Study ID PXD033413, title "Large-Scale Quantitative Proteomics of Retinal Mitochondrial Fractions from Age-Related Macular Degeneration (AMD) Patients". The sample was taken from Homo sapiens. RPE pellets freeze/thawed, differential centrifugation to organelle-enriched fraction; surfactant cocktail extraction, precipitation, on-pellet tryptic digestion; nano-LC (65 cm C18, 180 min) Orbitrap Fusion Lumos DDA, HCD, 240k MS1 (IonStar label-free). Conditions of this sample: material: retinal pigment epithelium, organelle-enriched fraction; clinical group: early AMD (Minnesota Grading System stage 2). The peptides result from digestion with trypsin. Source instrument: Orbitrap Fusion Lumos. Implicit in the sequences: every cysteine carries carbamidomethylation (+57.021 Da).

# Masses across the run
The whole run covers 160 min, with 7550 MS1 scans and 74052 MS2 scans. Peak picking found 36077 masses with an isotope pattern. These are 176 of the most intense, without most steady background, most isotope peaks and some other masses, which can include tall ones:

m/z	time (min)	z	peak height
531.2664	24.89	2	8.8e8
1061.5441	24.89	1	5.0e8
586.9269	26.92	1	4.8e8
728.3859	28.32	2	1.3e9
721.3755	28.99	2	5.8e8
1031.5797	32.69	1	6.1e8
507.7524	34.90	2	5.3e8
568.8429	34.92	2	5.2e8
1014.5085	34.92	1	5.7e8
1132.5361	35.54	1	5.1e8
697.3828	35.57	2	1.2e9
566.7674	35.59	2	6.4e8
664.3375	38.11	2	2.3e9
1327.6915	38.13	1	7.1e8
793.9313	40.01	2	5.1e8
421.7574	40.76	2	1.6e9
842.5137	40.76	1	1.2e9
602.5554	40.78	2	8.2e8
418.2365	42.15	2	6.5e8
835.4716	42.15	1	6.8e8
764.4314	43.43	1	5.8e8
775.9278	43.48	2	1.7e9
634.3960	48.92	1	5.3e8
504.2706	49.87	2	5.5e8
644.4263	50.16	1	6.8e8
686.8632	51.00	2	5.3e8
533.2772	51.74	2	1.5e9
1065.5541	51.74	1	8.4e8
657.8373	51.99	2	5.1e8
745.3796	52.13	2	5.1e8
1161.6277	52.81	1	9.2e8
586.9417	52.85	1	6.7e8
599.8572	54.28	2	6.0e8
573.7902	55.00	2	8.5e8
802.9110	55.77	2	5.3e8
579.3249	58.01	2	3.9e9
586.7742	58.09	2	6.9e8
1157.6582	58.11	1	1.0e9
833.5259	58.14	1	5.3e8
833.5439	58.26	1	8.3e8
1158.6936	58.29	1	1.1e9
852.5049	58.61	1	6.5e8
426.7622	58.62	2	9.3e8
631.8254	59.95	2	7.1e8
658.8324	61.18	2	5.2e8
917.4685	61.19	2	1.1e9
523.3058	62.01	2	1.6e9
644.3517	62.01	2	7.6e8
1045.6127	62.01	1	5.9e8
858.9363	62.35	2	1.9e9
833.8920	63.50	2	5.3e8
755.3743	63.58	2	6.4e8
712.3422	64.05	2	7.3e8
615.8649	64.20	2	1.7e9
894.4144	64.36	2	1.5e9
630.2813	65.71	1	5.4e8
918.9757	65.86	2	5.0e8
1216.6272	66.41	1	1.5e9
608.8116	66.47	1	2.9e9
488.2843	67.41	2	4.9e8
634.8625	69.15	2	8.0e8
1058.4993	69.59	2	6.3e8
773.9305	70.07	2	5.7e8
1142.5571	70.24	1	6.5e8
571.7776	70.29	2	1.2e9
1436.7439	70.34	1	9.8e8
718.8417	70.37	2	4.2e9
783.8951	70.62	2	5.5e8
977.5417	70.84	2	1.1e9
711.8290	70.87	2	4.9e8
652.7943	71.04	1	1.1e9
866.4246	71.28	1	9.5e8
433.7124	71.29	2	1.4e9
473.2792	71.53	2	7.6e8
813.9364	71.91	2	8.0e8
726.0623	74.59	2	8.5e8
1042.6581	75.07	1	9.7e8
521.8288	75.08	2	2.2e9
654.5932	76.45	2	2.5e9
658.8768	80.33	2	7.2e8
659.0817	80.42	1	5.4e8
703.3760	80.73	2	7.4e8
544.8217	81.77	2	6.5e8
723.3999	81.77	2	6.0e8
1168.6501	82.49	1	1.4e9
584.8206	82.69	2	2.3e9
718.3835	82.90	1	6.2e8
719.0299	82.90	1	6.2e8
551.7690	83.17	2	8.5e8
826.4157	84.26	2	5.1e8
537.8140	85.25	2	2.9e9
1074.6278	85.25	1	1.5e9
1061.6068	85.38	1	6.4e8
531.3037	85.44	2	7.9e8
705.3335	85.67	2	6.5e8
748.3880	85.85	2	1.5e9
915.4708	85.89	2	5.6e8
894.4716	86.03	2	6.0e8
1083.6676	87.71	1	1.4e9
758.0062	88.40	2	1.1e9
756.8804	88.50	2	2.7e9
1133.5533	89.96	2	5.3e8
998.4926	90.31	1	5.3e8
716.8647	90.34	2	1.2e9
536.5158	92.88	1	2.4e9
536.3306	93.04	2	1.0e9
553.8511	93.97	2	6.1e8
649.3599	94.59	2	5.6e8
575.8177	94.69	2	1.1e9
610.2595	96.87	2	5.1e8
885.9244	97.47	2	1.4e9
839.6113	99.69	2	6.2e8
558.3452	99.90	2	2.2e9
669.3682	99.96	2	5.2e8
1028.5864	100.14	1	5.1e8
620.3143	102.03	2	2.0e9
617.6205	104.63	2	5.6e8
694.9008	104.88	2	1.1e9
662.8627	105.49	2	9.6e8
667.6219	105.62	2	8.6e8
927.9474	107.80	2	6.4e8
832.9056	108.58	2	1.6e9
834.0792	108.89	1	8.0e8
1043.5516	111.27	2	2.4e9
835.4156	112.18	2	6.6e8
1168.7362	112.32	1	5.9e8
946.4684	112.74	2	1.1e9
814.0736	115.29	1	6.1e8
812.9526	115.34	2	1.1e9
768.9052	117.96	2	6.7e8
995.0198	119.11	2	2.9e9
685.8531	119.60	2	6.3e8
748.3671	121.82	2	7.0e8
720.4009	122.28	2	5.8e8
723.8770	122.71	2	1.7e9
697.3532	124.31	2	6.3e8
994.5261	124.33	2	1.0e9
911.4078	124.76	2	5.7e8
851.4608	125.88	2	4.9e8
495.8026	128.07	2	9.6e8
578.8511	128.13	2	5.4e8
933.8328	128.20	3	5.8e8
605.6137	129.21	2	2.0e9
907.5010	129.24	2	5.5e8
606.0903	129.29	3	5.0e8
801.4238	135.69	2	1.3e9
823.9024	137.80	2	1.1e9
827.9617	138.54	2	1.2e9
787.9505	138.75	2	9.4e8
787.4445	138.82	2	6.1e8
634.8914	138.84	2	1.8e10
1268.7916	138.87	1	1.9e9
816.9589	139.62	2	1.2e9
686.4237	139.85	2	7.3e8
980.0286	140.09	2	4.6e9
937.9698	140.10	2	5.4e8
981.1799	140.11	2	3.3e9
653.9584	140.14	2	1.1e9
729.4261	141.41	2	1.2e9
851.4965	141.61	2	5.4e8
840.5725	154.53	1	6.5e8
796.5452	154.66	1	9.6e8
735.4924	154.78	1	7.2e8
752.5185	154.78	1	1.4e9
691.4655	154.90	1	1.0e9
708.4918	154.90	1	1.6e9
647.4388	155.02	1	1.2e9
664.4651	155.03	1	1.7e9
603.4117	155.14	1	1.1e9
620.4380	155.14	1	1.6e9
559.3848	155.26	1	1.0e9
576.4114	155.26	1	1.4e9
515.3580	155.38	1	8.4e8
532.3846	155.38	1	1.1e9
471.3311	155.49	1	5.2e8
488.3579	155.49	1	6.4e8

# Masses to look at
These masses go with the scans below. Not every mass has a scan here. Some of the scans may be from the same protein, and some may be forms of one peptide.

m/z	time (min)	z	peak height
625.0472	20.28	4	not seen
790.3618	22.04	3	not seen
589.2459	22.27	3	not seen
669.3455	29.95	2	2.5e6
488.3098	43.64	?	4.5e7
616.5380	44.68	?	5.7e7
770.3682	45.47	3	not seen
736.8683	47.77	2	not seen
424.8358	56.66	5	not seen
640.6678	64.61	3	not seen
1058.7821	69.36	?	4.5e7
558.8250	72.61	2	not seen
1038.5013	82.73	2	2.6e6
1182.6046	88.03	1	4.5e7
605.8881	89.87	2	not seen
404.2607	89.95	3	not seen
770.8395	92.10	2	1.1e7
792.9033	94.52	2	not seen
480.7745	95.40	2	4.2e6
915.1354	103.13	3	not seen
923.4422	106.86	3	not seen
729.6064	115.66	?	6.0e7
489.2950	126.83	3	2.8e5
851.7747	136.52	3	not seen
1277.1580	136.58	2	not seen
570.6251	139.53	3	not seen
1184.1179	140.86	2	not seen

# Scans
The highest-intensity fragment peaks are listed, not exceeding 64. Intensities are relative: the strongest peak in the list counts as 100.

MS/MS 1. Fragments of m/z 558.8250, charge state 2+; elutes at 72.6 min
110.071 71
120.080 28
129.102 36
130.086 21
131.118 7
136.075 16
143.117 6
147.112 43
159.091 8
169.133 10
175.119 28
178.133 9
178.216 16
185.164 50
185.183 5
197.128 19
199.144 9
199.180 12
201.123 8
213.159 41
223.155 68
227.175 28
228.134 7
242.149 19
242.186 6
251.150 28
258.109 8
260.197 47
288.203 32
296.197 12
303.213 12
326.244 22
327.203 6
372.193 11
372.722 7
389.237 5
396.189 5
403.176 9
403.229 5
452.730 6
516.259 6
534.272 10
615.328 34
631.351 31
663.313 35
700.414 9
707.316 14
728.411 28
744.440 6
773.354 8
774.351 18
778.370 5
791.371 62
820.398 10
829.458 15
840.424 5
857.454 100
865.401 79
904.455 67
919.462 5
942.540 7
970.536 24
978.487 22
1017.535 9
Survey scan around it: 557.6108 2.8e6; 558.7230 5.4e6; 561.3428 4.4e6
Candidates, best first:
* RMDLVLELK [99%]
From: Inositol 1,4,5-trisphosphate-gated calcium channel ITPR1 (ITPR1, Q14643)
Peak identities:
* 857.454 = b(7)
* 260.197 = y(2)
* 147.112 = y(1)
* 129.102 = y(1)-H2O
* 615.328 = b(5)
* 728.411 = b(6)
* 970.536 = b(8)
* 326.244 = internal LVL
* 130.086 = y(1)-NH3
* 829.458 = a(7)
* 403.176 = b(3)
* 700.414 = a(6)
* 942.540 = y(8)-H2O
* 516.259 = b(4)
* 242.186 = y(2)-H2O
* 389.237 = y(3)
* 840.424 = b(7)-NH3

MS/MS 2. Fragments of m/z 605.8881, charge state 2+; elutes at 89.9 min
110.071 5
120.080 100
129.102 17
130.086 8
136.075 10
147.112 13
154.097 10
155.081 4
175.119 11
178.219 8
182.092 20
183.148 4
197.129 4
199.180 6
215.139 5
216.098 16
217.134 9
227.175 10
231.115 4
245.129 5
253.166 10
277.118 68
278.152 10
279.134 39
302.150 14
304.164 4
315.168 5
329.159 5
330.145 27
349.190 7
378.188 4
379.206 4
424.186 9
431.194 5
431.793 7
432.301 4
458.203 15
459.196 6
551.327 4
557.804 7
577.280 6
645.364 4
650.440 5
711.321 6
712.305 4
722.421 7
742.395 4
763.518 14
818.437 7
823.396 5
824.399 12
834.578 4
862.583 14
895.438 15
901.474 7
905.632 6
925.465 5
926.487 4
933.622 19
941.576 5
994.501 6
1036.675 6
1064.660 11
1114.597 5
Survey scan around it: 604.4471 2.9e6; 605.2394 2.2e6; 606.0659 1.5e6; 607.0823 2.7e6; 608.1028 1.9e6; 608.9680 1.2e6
Candidates, best first:
* LRPLGLLVAMK [99%]
From: CD320 antigen (CD320, Q9NPF0)
Peak identities:
* 933.622 = b(9)
* 129.102 = y(1)-H2O
* 862.583 = b(8)
* 763.518 = b(7)
* 147.112 = y(1)
* 1064.660 = b(10)
* 278.152 = y(2)
* 253.166 = b(2)-NH3
* 130.086 = y(1)-NH3
* 349.190 = y(3)
* 431.793 = b(8)++
* 905.632 = a(9)
* 941.576 = y(9)
* 650.440 = b(6)

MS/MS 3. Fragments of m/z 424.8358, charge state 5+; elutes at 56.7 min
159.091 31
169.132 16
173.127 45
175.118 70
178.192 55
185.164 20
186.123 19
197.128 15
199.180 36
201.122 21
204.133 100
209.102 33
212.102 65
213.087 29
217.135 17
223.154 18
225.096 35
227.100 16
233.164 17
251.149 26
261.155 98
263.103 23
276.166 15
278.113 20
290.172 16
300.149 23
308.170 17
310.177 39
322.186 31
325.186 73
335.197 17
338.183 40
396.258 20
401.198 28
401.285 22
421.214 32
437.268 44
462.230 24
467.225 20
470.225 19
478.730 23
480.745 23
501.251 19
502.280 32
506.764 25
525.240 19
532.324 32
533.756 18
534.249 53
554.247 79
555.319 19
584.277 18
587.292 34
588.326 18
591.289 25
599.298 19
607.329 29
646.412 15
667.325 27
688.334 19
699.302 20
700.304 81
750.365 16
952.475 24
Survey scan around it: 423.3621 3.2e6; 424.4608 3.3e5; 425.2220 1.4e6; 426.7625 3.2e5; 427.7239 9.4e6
Candidates, best first:
* HIGKPLLGGPFSLTTHTGER with an M+2 precursor [85%]
* another sequence or form [15%]
From: Protein SCO1 homolog, mitochondrial (SCO1, O75880)
Peak identities:
* 175.118 = y(1)
* 437.268 = b(9)++
* 401.198 = y(7)++
* 251.149 = b(2)
* 462.230 = y(4)
* 300.149 = y(5)++
* 599.298 = y(5)
* 501.251 = y(9)++
* 223.154 = a(2)
* 308.170 = b(3)
* 646.412 = b(6)

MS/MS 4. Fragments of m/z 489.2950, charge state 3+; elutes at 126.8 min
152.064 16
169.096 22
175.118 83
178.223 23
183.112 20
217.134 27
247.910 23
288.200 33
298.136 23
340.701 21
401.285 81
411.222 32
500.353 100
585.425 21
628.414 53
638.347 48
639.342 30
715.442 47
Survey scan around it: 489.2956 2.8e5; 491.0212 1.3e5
Candidates, best first:
* LPAEVAGLSQVLLR [99%]
From: Protein O-mannosyl-transferase 2 (POMT2, Q9UKY4)
Peak identities:
* 500.353 = y(4)
* 175.118 = y(1)
* 401.285 = y(3)
* 628.414 = y(5)
* 638.347 = b(7)
* 715.442 = y(6)
* 288.200 = y(2)
* 411.222 = b(4)
* 298.136 = internal PAE
* 169.096 = internal PA

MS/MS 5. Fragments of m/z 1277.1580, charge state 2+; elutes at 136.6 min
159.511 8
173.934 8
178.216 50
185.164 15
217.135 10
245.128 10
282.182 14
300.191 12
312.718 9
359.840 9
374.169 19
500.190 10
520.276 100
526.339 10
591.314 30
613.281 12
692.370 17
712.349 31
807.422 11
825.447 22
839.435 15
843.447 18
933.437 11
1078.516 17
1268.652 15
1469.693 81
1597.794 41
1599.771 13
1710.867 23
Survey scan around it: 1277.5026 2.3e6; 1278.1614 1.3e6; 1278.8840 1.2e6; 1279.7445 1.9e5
Candidates, best first:
* VLSVDESIIKPEQEFFTAPFEK [90%]
From: Anoctamin-6 (ANO6, Q4KMQ2)
Peak identities:
* 520.276 = y(4)
* 1469.693 = y(12)
* 1597.794 = y(13)
* 712.349 = b(7)-H2O
* 591.314 = y(5)
* 1710.867 = y(14)
* 825.447 = b(8)-H2O
* 374.169 = internal PFE
* 843.447 = b(8)
* 692.370 = y(6)
* 185.164 = a(2)
* 839.435 = y(7)
* 1268.652 = precursor-NH3++
* 282.182 = b(3)-H2O
* 300.191 = b(3)
* 217.135 = internal PF-CO
* 245.128 = internal PF

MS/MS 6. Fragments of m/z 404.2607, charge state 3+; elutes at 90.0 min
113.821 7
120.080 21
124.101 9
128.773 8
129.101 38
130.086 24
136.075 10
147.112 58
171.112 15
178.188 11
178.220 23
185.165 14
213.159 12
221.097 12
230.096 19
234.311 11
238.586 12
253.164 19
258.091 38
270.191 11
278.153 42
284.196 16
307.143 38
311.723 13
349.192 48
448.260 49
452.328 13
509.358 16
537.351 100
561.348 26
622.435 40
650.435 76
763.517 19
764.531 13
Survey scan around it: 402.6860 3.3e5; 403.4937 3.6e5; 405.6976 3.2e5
The same neutral mass as scan 2, at another charge and at about the same time. The peaks in common include that scan's b(6), b(7), y(1), y(2) and y(3).
Candidates, best first:
* LRPLGLLVAMK [99%]
From: CD320 antigen (CD320, Q9NPF0)
Peak identities:
* 537.351 = b(5)
* 650.435 = b(6)
* 147.112 = y(1)
* 448.260 = y(4)
* 349.192 = y(3)
* 278.153 = y(2)
* 622.435 = a(6)
* 129.101 = y(1)-H2O
* 561.348 = y(5)
* 130.086 = y(1)-NH3
* 253.164 = b(2)-NH3
* 763.517 = b(7)
* 509.358 = a(5)
* 284.196 = internal LGL
* 171.112 = internal LG
* 185.165 = internal LV-CO
* 213.159 = internal LV
* 270.191 = b(2)

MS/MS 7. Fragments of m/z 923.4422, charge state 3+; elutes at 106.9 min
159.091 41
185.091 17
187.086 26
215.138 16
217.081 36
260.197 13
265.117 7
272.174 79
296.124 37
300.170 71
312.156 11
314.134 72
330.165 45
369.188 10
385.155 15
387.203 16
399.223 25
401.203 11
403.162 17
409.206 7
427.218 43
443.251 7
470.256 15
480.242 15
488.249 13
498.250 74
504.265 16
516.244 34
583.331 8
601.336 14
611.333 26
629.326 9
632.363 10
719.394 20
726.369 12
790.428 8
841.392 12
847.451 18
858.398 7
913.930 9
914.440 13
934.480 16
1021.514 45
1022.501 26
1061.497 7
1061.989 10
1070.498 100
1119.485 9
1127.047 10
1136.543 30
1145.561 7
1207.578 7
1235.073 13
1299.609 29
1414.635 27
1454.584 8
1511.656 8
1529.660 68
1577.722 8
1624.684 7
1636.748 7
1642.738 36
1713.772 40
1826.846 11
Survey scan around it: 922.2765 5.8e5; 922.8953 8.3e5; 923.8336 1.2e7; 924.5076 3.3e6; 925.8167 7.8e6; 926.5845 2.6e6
Candidates, best first:
* LWSEIPSEIAIDDYDSSGASKDEIK [99%]
From: Inositol 1,4,5-trisphosphate-gated calcium channel ITPR1 (ITPR1, Q14643)
Peak identities:
* 1070.498 = y(20)++
* 272.174 = a(2)
* 314.134 = internal PSE
* 300.170 = b(2)
* 1529.660 = y(14)
* 1021.514 = y(10)
* 330.165 = internal SEI
* 427.218 = internal SEIP
* 159.091 = Imm-W
* 1713.772 = y(16)
* 296.124 = internal PSE-H2O
* 1642.738 = y(15)
* 217.081 = internal SE
* 516.244 = b(4)
* 1136.543 = y(11)
* 1299.609 = y(12)
* 1414.635 = y(13)
* 719.394 = y(6)
* 847.451 = y(8)
* 403.162 = internal WSE
* 185.091 = internal PS
* 504.265 = y(4)
* 387.203 = b(3)
* 934.480 = y(9)
* 601.336 = a(5)
* 488.249 = a(4)
* 914.440 = y(17)++ M+1
* 260.197 = y(2)
* 1235.073 = y(23)++
* 1826.846 = y(17)
* 401.203 = internal SEIA
* 312.156 = internal SEI-H2O
* 1061.989 = y(20)-NH3++
* 632.363 = y(5)
* 1127.047 = y(21)++
* 369.188 = b(3)-H2O
* 629.326 = b(5)
* 913.930 = y(17)++
* 790.428 = y(7)
* 1511.656 = y(14)-H2O
* 1061.497 = y(20)-H2O++

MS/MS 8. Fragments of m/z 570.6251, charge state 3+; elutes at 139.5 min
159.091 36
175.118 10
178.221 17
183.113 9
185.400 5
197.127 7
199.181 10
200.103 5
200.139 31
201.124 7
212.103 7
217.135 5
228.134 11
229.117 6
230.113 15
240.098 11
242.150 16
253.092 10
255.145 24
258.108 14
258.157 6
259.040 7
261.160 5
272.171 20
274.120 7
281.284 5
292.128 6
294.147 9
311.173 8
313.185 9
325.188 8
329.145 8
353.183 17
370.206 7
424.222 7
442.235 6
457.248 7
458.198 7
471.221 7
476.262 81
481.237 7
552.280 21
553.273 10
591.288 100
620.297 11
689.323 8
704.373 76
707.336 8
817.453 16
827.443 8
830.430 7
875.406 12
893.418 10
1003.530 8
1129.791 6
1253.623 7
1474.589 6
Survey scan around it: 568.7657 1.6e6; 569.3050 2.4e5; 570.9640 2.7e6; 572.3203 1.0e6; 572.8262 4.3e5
Candidates, best first:
* NLTQYSWLLDGFPR [99%]
From: GTP:AMP phosphotransferase AK3, mitochondrial (AK3, Q9UIJ7)
Peak identities:
* 591.288 = y(5)
* 476.262 = y(4)
* 704.373 = y(6)
* 159.091 = Imm-W
* 200.139 = a(2)
* 255.145 = y(2)-NH3
* 272.171 = y(2)
* 817.453 = y(7)
* 230.113 = internal TQ
* 875.406 = b(7)-H2O
* 228.134 = b(2)
* 620.297 = b(5)
* 893.418 = b(7)
* 175.118 = y(1)
* 689.323 = b(6)-H2O
* 311.173 = b(3)-H2O
* 1003.530 = y(8)
* 707.336 = b(6)
* 1253.623 = y(10)
* 201.124 = internal LD-CO
* 212.103 = internal TQ-H2O
* 274.120 = internal SW
* 229.117 = internal LD
* 292.128 = internal QY

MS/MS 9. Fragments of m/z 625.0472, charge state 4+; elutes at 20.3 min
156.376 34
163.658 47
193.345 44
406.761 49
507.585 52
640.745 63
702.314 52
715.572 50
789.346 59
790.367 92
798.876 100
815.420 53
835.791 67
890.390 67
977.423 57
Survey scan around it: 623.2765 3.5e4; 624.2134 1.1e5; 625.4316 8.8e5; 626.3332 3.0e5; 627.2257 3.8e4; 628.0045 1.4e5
Candidates, best first:
* KTEEGNNKPQKHESTSSYNYR [90%]
From: Inositol 1,4,5-trisphosphate-gated calcium channel ITPR1 (ITPR1, Q14643)
Peak identities:
* 798.876 = y(13)++
* 790.367 = y(20)+++
* 890.390 = y(7)
* 789.346 = y(6)
* 977.423 = y(8)
* 702.314 = y(5)
* 507.585 = b(13)+++

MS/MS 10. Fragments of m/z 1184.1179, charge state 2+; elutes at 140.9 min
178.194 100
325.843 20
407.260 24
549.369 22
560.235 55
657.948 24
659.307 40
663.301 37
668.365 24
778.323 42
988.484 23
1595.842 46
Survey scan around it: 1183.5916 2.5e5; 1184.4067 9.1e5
Candidates, best first:
* [Gln->pyro-Glu]-QIGYDVLAEDTITALLHNNRK [60%]
* another sequence or form [40%]
From: Inositol 1,4,5-trisphosphate-gated calcium channel ITPR1 (ITPR1, Q14643), if the peptide is right
Peak identities:
* 560.235 = b(5)
* 1595.842 = y(14)
* 659.307 = b(6)
* 668.365 = y(5)

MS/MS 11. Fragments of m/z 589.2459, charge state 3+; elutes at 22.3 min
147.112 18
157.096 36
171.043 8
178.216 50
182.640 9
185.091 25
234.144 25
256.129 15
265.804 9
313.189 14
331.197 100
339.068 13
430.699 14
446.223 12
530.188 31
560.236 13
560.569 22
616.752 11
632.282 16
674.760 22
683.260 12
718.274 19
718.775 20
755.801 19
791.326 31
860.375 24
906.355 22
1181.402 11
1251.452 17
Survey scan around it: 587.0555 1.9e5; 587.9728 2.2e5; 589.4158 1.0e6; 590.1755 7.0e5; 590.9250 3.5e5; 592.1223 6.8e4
Candidates, best first:
* SPASCHEHPMADDPSK [99%]
From: Oxysterol-binding protein-related protein 10 (OSBPL10, Q9BXB5)
Peak identities:
* 331.197 = y(3)
* 157.096 = a(2)
* 791.326 = y(14)++
* 530.188 = internal PMADD
* 185.091 = b(2)
* 234.144 = y(2)
* 860.375 = y(8)
* 906.355 = b(8)
* 560.569 = y(15)+++ M+1
* 718.775 = b(13)++ M+1
* 718.274 = b(13)++
* 755.801 = y(13)++
* 147.112 = y(1)
* 632.282 = y(6)
* 256.129 = b(3)
* 313.189 = y(3)-H2O
* 430.699 = y(8)++
* 560.236 = y(15)+++
* 446.223 = y(4)

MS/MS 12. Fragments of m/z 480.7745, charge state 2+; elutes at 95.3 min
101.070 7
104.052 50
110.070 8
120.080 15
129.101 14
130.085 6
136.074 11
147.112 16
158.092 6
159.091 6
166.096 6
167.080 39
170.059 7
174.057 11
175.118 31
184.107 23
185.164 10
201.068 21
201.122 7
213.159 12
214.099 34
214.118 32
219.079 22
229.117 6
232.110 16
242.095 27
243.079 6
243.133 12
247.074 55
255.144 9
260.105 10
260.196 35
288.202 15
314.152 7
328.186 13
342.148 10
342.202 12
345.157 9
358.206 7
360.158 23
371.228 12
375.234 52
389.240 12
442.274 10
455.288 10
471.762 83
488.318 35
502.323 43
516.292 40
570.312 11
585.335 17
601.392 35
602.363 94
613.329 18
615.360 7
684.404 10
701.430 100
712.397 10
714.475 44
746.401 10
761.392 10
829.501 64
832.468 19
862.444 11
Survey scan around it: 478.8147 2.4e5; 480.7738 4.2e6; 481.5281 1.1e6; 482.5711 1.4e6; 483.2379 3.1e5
Relative to scan 1, this peptide measures about 156.10 Da lighter. Recurring here: scan 1's y(1), y(2) and y(3). Shifted by that mass: scan 1's b(3) to 247.074 (b(2) here), b(4) to 360.158 (b(3) here).
Candidates, best first:
* MDLVLELK [99%]
From: Inositol 1,4,5-trisphosphate-gated calcium channel ITPR1 (ITPR1, Q14643)
Peak identities:
* 829.501 = y(7)
* 247.074 = b(2)
* 104.052 = Imm-M
* 714.475 = y(6)
* 502.323 = y(4)
* 601.392 = y(5)
* 260.196 = y(2)
* 360.158 = b(3)
* 219.079 = a(2)
* 147.112 = y(1)
* 129.101 = y(1)-H2O
* 328.186 = internal DLV
* 389.240 = y(3)
* 342.202 = internal VLE
* 371.228 = y(3)-H2O
* 342.148 = b(3)-H2O
* 455.288 = internal LVLE
* 130.085 = y(1)-NH3

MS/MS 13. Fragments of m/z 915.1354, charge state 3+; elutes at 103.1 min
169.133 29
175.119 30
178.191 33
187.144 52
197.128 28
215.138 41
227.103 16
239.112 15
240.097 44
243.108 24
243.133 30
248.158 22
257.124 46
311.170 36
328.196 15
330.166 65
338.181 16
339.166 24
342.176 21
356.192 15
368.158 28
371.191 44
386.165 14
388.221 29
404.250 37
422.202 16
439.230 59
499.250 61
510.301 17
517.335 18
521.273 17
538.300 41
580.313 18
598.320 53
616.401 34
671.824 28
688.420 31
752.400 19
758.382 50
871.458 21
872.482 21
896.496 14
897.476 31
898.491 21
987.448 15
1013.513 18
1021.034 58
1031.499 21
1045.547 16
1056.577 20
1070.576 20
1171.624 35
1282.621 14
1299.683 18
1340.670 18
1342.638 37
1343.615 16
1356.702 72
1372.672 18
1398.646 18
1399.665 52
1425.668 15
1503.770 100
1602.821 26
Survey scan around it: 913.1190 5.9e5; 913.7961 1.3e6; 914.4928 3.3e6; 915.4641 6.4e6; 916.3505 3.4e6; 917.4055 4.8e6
Candidates, best first: none found

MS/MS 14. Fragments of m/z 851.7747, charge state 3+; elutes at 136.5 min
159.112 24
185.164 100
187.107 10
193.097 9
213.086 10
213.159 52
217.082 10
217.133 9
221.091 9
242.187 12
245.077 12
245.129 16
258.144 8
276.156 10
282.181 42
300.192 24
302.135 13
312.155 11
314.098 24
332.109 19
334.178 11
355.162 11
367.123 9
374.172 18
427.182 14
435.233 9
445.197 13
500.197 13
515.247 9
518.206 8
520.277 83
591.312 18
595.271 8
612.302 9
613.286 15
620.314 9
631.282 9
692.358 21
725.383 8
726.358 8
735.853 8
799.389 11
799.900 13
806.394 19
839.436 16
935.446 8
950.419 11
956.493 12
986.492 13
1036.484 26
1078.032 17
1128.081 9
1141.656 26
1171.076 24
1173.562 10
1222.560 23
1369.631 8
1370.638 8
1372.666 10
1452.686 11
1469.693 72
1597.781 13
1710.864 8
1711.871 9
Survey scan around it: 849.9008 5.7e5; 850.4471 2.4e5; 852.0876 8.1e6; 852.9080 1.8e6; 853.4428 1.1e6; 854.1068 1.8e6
The same neutral mass as scan 5, in a different charge state and at about the same time. Shared peaks include that scan's b(3), y(4), y(5), y(6), y(7), y(12), y(13) and y(14).
Candidates, best first:
* VLSVDESIIKPEQEFFTAPFEK [99%]
From: Anoctamin-6 (ANO6, Q4KMQ2)
Peak identities:
* 185.164 = a(2)
* 520.277 = y(4)
* 1469.693 = y(12)
* 213.159 = b(2)
* 282.181 = b(3)-H2O
* 159.112 = internal SV-CO
* 300.192 = b(3)
* 1171.076 = y(20)++
* 314.098 = internal DES-H2O
* 692.358 = y(6)
* 332.109 = internal DES
* 591.312 = y(5)
* 374.172 = internal PFE
* 1078.032 = y(18)++
* 245.129 = internal PF
* 839.436 = y(7)
* 302.135 = internal SVD
* 986.492 = y(8)
* 1597.781 = y(13)
* 245.077 = internal DE
* 242.187 = internal IK
* 1452.686 = y(12)-NH3
* 355.162 = internal PEQ
* 799.389 = y(13)++
* 187.107 = internal SV
* 276.156 = y(2)
* 1372.666 = y(11)
* 217.082 = internal ES
* 1711.871 = y(14) M+1
* 217.133 = internal PF-CO
* 726.358 = y(12)-H2O++
* 258.144 = y(2)-H2O
* 1710.864 = y(14)

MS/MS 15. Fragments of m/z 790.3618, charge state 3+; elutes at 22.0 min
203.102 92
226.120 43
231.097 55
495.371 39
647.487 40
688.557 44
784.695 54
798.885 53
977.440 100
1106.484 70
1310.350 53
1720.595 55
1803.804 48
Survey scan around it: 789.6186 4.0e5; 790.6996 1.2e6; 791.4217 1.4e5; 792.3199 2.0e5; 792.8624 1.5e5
Candidates, best first:
* TEEGNNKPQKHESTSSYNYR [60%]
* another sequence or form [40%]
From: Inositol 1,4,5-trisphosphate-gated calcium channel ITPR1 (ITPR1, Q14643), if the peptide is right
Peak identities:
* 977.440 = y(8)
* 203.102 = a(2)
* 1106.484 = y(9)
* 231.097 = b(2)
* 784.695 = precursor-NH3+++
* 798.885 = y(13)++
* 226.120 = internal PQ

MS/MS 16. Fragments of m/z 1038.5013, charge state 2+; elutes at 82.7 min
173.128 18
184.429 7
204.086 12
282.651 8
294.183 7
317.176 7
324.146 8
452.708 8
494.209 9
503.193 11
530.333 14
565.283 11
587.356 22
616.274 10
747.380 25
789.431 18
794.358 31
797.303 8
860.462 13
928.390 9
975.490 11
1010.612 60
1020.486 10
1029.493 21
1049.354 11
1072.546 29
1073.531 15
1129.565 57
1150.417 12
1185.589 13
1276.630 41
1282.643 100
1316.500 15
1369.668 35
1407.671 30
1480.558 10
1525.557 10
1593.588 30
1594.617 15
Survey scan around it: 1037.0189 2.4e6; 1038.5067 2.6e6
Candidates, best first:
* TPAGGWHSPPSPDMQELLR [90%]
From: WD repeat-containing protein 81 (WDR81, Q562E7)
Peak identities:
* 1282.643 = y(11)
* 1369.668 = y(12)
* 794.358 = b(8)
* 1029.493 = precursor-H2O++
* 789.431 = y(6)
* 530.333 = y(4)
* 1185.589 = y(10)

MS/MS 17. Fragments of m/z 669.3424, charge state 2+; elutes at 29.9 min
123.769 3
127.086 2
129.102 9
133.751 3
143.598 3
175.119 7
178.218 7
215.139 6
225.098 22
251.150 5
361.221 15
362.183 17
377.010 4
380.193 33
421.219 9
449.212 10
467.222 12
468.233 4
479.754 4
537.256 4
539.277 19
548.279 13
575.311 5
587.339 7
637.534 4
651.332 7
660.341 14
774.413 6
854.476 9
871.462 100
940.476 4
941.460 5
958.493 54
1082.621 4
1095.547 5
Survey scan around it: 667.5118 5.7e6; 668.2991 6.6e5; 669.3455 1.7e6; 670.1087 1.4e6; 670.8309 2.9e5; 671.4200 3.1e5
Candidates, best first:
* ELHSPAQVDVSR [99%]
From: Protein O-mannosyl-transferase 1 (POMT1, Q9Y6A1)
Peak identities:
* 871.462 = y(8)
* 958.493 = y(9)
* 380.193 = b(3)
* 225.098 = internal HS
* 539.277 = y(10)-H2O++
* 362.183 = b(3)-H2O
* 361.221 = y(3)
* 660.341 = precursor-H2O++
* 548.279 = y(10)++
* 467.222 = b(4)
* 449.212 = b(4)-H2O
* 175.119 = y(1)
* 215.139 = a(2)
* 774.413 = y(7)
* 1095.547 = y(10)
* 575.311 = y(5)
* 251.150 = internal LH
* 941.460 = y(9)-NH3
* 479.754 = y(9)++
* 940.476 = y(9)-H2O

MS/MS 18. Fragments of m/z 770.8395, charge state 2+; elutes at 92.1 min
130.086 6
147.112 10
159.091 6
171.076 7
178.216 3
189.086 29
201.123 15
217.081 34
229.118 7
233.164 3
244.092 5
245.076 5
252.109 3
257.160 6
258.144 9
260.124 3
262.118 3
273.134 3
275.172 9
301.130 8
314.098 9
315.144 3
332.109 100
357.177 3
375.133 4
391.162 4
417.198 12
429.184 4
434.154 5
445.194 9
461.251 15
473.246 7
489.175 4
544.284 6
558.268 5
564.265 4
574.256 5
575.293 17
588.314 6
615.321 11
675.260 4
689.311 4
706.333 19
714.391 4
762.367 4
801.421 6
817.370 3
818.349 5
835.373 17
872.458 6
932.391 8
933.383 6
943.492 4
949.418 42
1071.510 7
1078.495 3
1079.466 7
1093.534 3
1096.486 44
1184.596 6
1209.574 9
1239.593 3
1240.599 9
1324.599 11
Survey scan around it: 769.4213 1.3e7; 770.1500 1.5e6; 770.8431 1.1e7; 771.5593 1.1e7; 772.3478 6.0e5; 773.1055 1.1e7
Candidates, best first:
* SEDLFNEMNWQK [99%]
From: Inositol 1,4,5-trisphosphate-gated calcium channel ITPR1 (ITPR1, Q14643)
Peak identities:
* 332.109 = b(3)
* 1096.486 = y(8)
* 949.418 = y(7)
* 217.081 = b(2)
* 189.086 = a(2)
* 706.333 = y(5)
* 835.373 = y(6)
* 575.293 = y(4)
* 461.251 = y(3)
* 201.123 = internal DL-CO
* 417.198 = a(4)
* 1324.599 = y(10)
* 147.112 = y(1)
* 258.144 = y(2)-NH3
* 445.194 = b(4)
* 275.172 = y(2)
* 1209.574 = y(9)
* 314.098 = b(3)-H2O
* 301.130 = internal NW
* 932.391 = y(7)-NH3
* 229.118 = internal DL
* 1079.466 = y(8)-NH3
* 159.091 = Imm-W
* 257.160 = y(2)-H2O
* 130.086 = y(1)-NH3
* 818.349 = y(6)-NH3
* 558.268 = y(4)-NH3
* 245.076 = internal ED
* 244.092 = internal NE
* 391.162 = internal FNE
* 375.133 = internal NEM
* 429.184 = internal NWQ
* 689.311 = y(5)-NH3
* 489.175 = internal NEMN
* 817.370 = y(6)-H2O
* 315.144 = internal WQ
* 262.118 = internal FN
* 273.134 = internal NW-CO

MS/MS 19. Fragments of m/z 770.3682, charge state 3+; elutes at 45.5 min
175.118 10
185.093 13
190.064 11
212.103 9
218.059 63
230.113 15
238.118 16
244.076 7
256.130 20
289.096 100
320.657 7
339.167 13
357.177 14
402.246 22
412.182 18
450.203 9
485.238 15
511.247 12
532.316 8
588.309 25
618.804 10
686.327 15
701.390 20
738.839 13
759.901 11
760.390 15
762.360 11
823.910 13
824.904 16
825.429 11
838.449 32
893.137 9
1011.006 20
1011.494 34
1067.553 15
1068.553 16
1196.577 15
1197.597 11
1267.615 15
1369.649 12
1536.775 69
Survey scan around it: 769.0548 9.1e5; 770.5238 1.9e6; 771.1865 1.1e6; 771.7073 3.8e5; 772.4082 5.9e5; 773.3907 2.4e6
Candidates, best first:
* CGAPSATQPATAETQHIADQVR [90%]
From: Cystatin-B (CSTB, P04080)
Peak identities:
* 289.096 = b(3)
* 1536.775 = y(14)
* 218.059 = b(2)
* 838.449 = y(7)
* 588.309 = y(5)
* 402.246 = y(3)
* 1011.006 = y(19)++
* 256.130 = internal APS
* 701.390 = y(6)
* 238.118 = internal APS-H2O
* 1068.553 = y(9) M+1
* 230.113 = internal TQ
* 485.238 = internal PSATQ
* 1067.553 = y(9)
* 357.177 = internal PSAT
* 823.910 = y(15)-H2O++
* 185.093 = internal PS
* 190.064 = a(2)
* 175.118 = y(1)
* 212.103 = internal TQ-H2O

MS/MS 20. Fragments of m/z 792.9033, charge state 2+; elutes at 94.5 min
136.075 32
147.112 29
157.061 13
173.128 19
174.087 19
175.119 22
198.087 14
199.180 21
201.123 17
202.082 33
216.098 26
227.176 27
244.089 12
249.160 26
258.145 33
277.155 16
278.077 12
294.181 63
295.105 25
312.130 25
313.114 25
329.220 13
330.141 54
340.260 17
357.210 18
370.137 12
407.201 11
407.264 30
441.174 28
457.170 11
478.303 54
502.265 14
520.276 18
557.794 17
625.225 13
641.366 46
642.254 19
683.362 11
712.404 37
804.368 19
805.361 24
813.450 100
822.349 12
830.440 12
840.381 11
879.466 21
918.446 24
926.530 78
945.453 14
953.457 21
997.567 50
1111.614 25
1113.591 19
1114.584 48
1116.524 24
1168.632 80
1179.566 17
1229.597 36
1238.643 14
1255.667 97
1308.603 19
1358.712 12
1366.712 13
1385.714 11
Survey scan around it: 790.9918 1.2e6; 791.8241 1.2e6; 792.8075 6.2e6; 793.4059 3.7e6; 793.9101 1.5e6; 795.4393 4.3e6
Candidates, best first:
* NSQSGNALTAYALFK [99%]
From: Protein FAM210A (FAM210A, Q96ND0)
Peak identities:
* 813.450 = y(7)
* 1255.667 = y(12)
* 1168.632 = y(11)
* 926.530 = y(8)
* 294.181 = y(2)
* 330.141 = b(3)
* 478.303 = y(4)
* 997.567 = y(9)
* 641.366 = y(5)
* 712.404 = y(6)
* 202.082 = b(2)
* 136.075 = Imm-Y
* 407.264 = y(3)
* 147.112 = y(1)
* 216.098 = internal SQ
* 313.114 = b(3)-NH3
* 312.130 = b(3)-H2O
* 1111.614 = y(10)
* 174.087 = a(2)
* 642.254 = b(7)-NH3
* 357.210 = internal ALTA
* 277.155 = y(2)-NH3
* 1238.643 = y(12)-NH3
* 198.087 = internal SQ-H2O
* 1366.712 = y(13)-NH3
* 683.362 = y(13)-H2O++
* 457.170 = b(5)-NH3

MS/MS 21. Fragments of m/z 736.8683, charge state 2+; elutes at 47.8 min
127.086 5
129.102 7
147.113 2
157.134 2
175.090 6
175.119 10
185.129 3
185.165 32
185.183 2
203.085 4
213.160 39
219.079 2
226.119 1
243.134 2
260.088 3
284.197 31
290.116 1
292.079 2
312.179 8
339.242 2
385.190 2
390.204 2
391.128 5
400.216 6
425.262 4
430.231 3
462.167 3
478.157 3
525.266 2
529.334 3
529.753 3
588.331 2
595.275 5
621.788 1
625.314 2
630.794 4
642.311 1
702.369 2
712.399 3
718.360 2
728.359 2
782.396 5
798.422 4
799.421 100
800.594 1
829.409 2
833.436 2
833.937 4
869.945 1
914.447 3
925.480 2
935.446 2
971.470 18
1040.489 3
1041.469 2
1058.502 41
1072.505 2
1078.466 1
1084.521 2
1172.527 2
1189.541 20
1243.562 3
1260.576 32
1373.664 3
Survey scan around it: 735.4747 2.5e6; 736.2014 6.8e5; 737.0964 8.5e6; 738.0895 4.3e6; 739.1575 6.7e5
Candidates, best first:
* VLAMSGDPNYLHR [99%]
From: Serine/threonine-protein phosphatase 2A 65 kDa regulatory subunit A alpha isoform (PPP2R1A, P30153)
Peak identities:
* 799.421 = y(6)
* 1058.502 = y(9)
* 213.160 = b(2)
* 185.165 = a(2)
* 1260.576 = y(11)
* 284.197 = b(3)
* 1189.541 = y(10)
* 971.470 = y(8)
* 175.119 = y(1)
* 312.179 = y(2)
* 175.090 = internal AM-CO
* 400.216 = y(6)++
* 391.128 = internal MSGD
* 782.396 = y(6)-NH3
* 595.275 = y(10)++
* 425.262 = y(3)
* 630.794 = y(11)++
* 203.085 = internal AM
* 529.753 = y(9)++
* 185.129 = internal LA
* 1243.562 = y(11)-NH3
* 260.088 = internal SGD
* 914.447 = y(7)
* 1373.664 = y(12)
* 1040.489 = y(9)-H2O
* 702.369 = y(5)
* 1041.469 = y(9)-NH3
* 219.079 = internal MS
* 588.331 = y(4)
* 625.314 = internal PNYLH
* 157.134 = internal LA-CO
* 728.359 = precursor-NH3++
* 290.116 = internal AMS
* 621.788 = y(11)-H2O++

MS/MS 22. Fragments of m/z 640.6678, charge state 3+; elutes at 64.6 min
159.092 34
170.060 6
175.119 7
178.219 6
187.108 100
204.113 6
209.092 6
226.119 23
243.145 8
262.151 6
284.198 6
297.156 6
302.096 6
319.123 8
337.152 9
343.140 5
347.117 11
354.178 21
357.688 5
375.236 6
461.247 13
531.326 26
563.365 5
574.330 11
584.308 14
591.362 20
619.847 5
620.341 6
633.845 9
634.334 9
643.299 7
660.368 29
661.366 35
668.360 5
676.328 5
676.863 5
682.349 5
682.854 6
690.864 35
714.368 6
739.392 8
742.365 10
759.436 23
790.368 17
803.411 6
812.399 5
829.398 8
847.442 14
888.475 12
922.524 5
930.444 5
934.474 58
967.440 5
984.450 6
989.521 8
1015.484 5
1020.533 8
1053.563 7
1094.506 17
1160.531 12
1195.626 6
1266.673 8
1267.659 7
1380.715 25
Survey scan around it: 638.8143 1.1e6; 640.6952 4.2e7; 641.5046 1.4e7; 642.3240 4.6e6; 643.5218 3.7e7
Candidates, best first:
* IGLLGHPPHMNVNPQQPA [99%]
From: Inositol 1,4,5-trisphosphate-gated calcium channel ITPR1 (ITPR1, Q14643)
Peak identities:
* 187.108 = y(2)
* 690.864 = b(13)++
* 1380.715 = b(13)
* 354.178 = internal PQQ
* 591.362 = b(6)
* 584.308 = b(11)++
* 633.845 = b(12)++
* 1266.673 = b(12)
* 739.392 = b(14)++
* 1053.563 = b(10)
* 803.411 = b(15)++
* 284.198 = b(3)
* 682.854 = b(13)-NH3++ M+1
* 297.156 = y(3)-H2O
* 676.328 = internal PPHMNV
* 563.365 = a(6)
* 922.524 = b(9)
* 682.349 = b(13)-NH3++
Looks chimeric with: WRGENVSTTEVEGVLSR, 3+, precursor 640.32. Ions: y(1) 175.119, y(2) 262.151, y(3) 375.236, y(5) 531.326, b(5) 643.299, y(6) 660.368, b(6) 742.365, y(7) 759.436, b(7) 829.398, y(8) 888.475, b(8) 930.444, y(9) 989.521, b(10) 1160.531

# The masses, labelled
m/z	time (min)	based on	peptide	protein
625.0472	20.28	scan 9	KTEEGNNKPQKHESTSSYNYR	ITPR1
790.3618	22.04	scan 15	TEEGNNKPQKHESTSSYNYR (uncertain)	ITPR1, if the peptide is right
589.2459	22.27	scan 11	SPASCHEHPMADDPSK	OSBPL10
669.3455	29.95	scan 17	ELHSPAQVDVSR	POMT1
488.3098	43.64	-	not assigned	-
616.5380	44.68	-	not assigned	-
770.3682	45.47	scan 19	CGAPSATQPATAETQHIADQVR	CSTB
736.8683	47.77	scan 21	VLAMSGDPNYLHR	PPP2R1A
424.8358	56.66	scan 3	HIGKPLLGGPFSLTTHTGER with an M+2 precursor	SCO1
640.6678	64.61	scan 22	IGLLGHPPHMNVNPQQPA	ITPR1
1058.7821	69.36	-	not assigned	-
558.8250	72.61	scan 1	RMDLVLELK	ITPR1
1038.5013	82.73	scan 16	TPAGGWHSPPSPDMQELLR	WDR81
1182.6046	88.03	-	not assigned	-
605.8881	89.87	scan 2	LRPLGLLVAMK	CD320
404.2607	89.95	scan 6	LRPLGLLVAMK	CD320
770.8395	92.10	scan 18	SEDLFNEMNWQK	ITPR1
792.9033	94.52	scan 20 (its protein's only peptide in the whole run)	NSQSGNALTAYALFK	FAM210A (rests on one peptide)
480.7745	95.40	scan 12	MDLVLELK	ITPR1
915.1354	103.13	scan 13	not assigned	-
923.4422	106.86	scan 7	LWSEIPSEIAIDDYDSSGASKDEIK	ITPR1
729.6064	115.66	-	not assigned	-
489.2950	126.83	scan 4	LPAEVAGLSQVLLR	POMT2
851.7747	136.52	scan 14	VLSVDESIIKPEQEFFTAPFEK	ANO6
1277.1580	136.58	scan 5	VLSVDESIIKPEQEFFTAPFEK	ANO6
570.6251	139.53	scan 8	NLTQYSWLLDGFPR	AK3
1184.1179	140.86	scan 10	[Gln->pyro-Glu]-QIGYDVLAEDTITALLHNNRK (uncertain)	ITPR1, if the peptide is right

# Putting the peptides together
- Scans 1, 7, 9, 12, 18 and 22: 6 peptides of Inositol 1,4,5-trisphosphate-gated calcium channel ITPR1 (ITPR1, Q14643). These scans cover residues 807-831, 1164-1184, 2089-2097, 2255-2266 and 2741-2758 of its 2758 residues. Scans 10 and 15 may belong here too.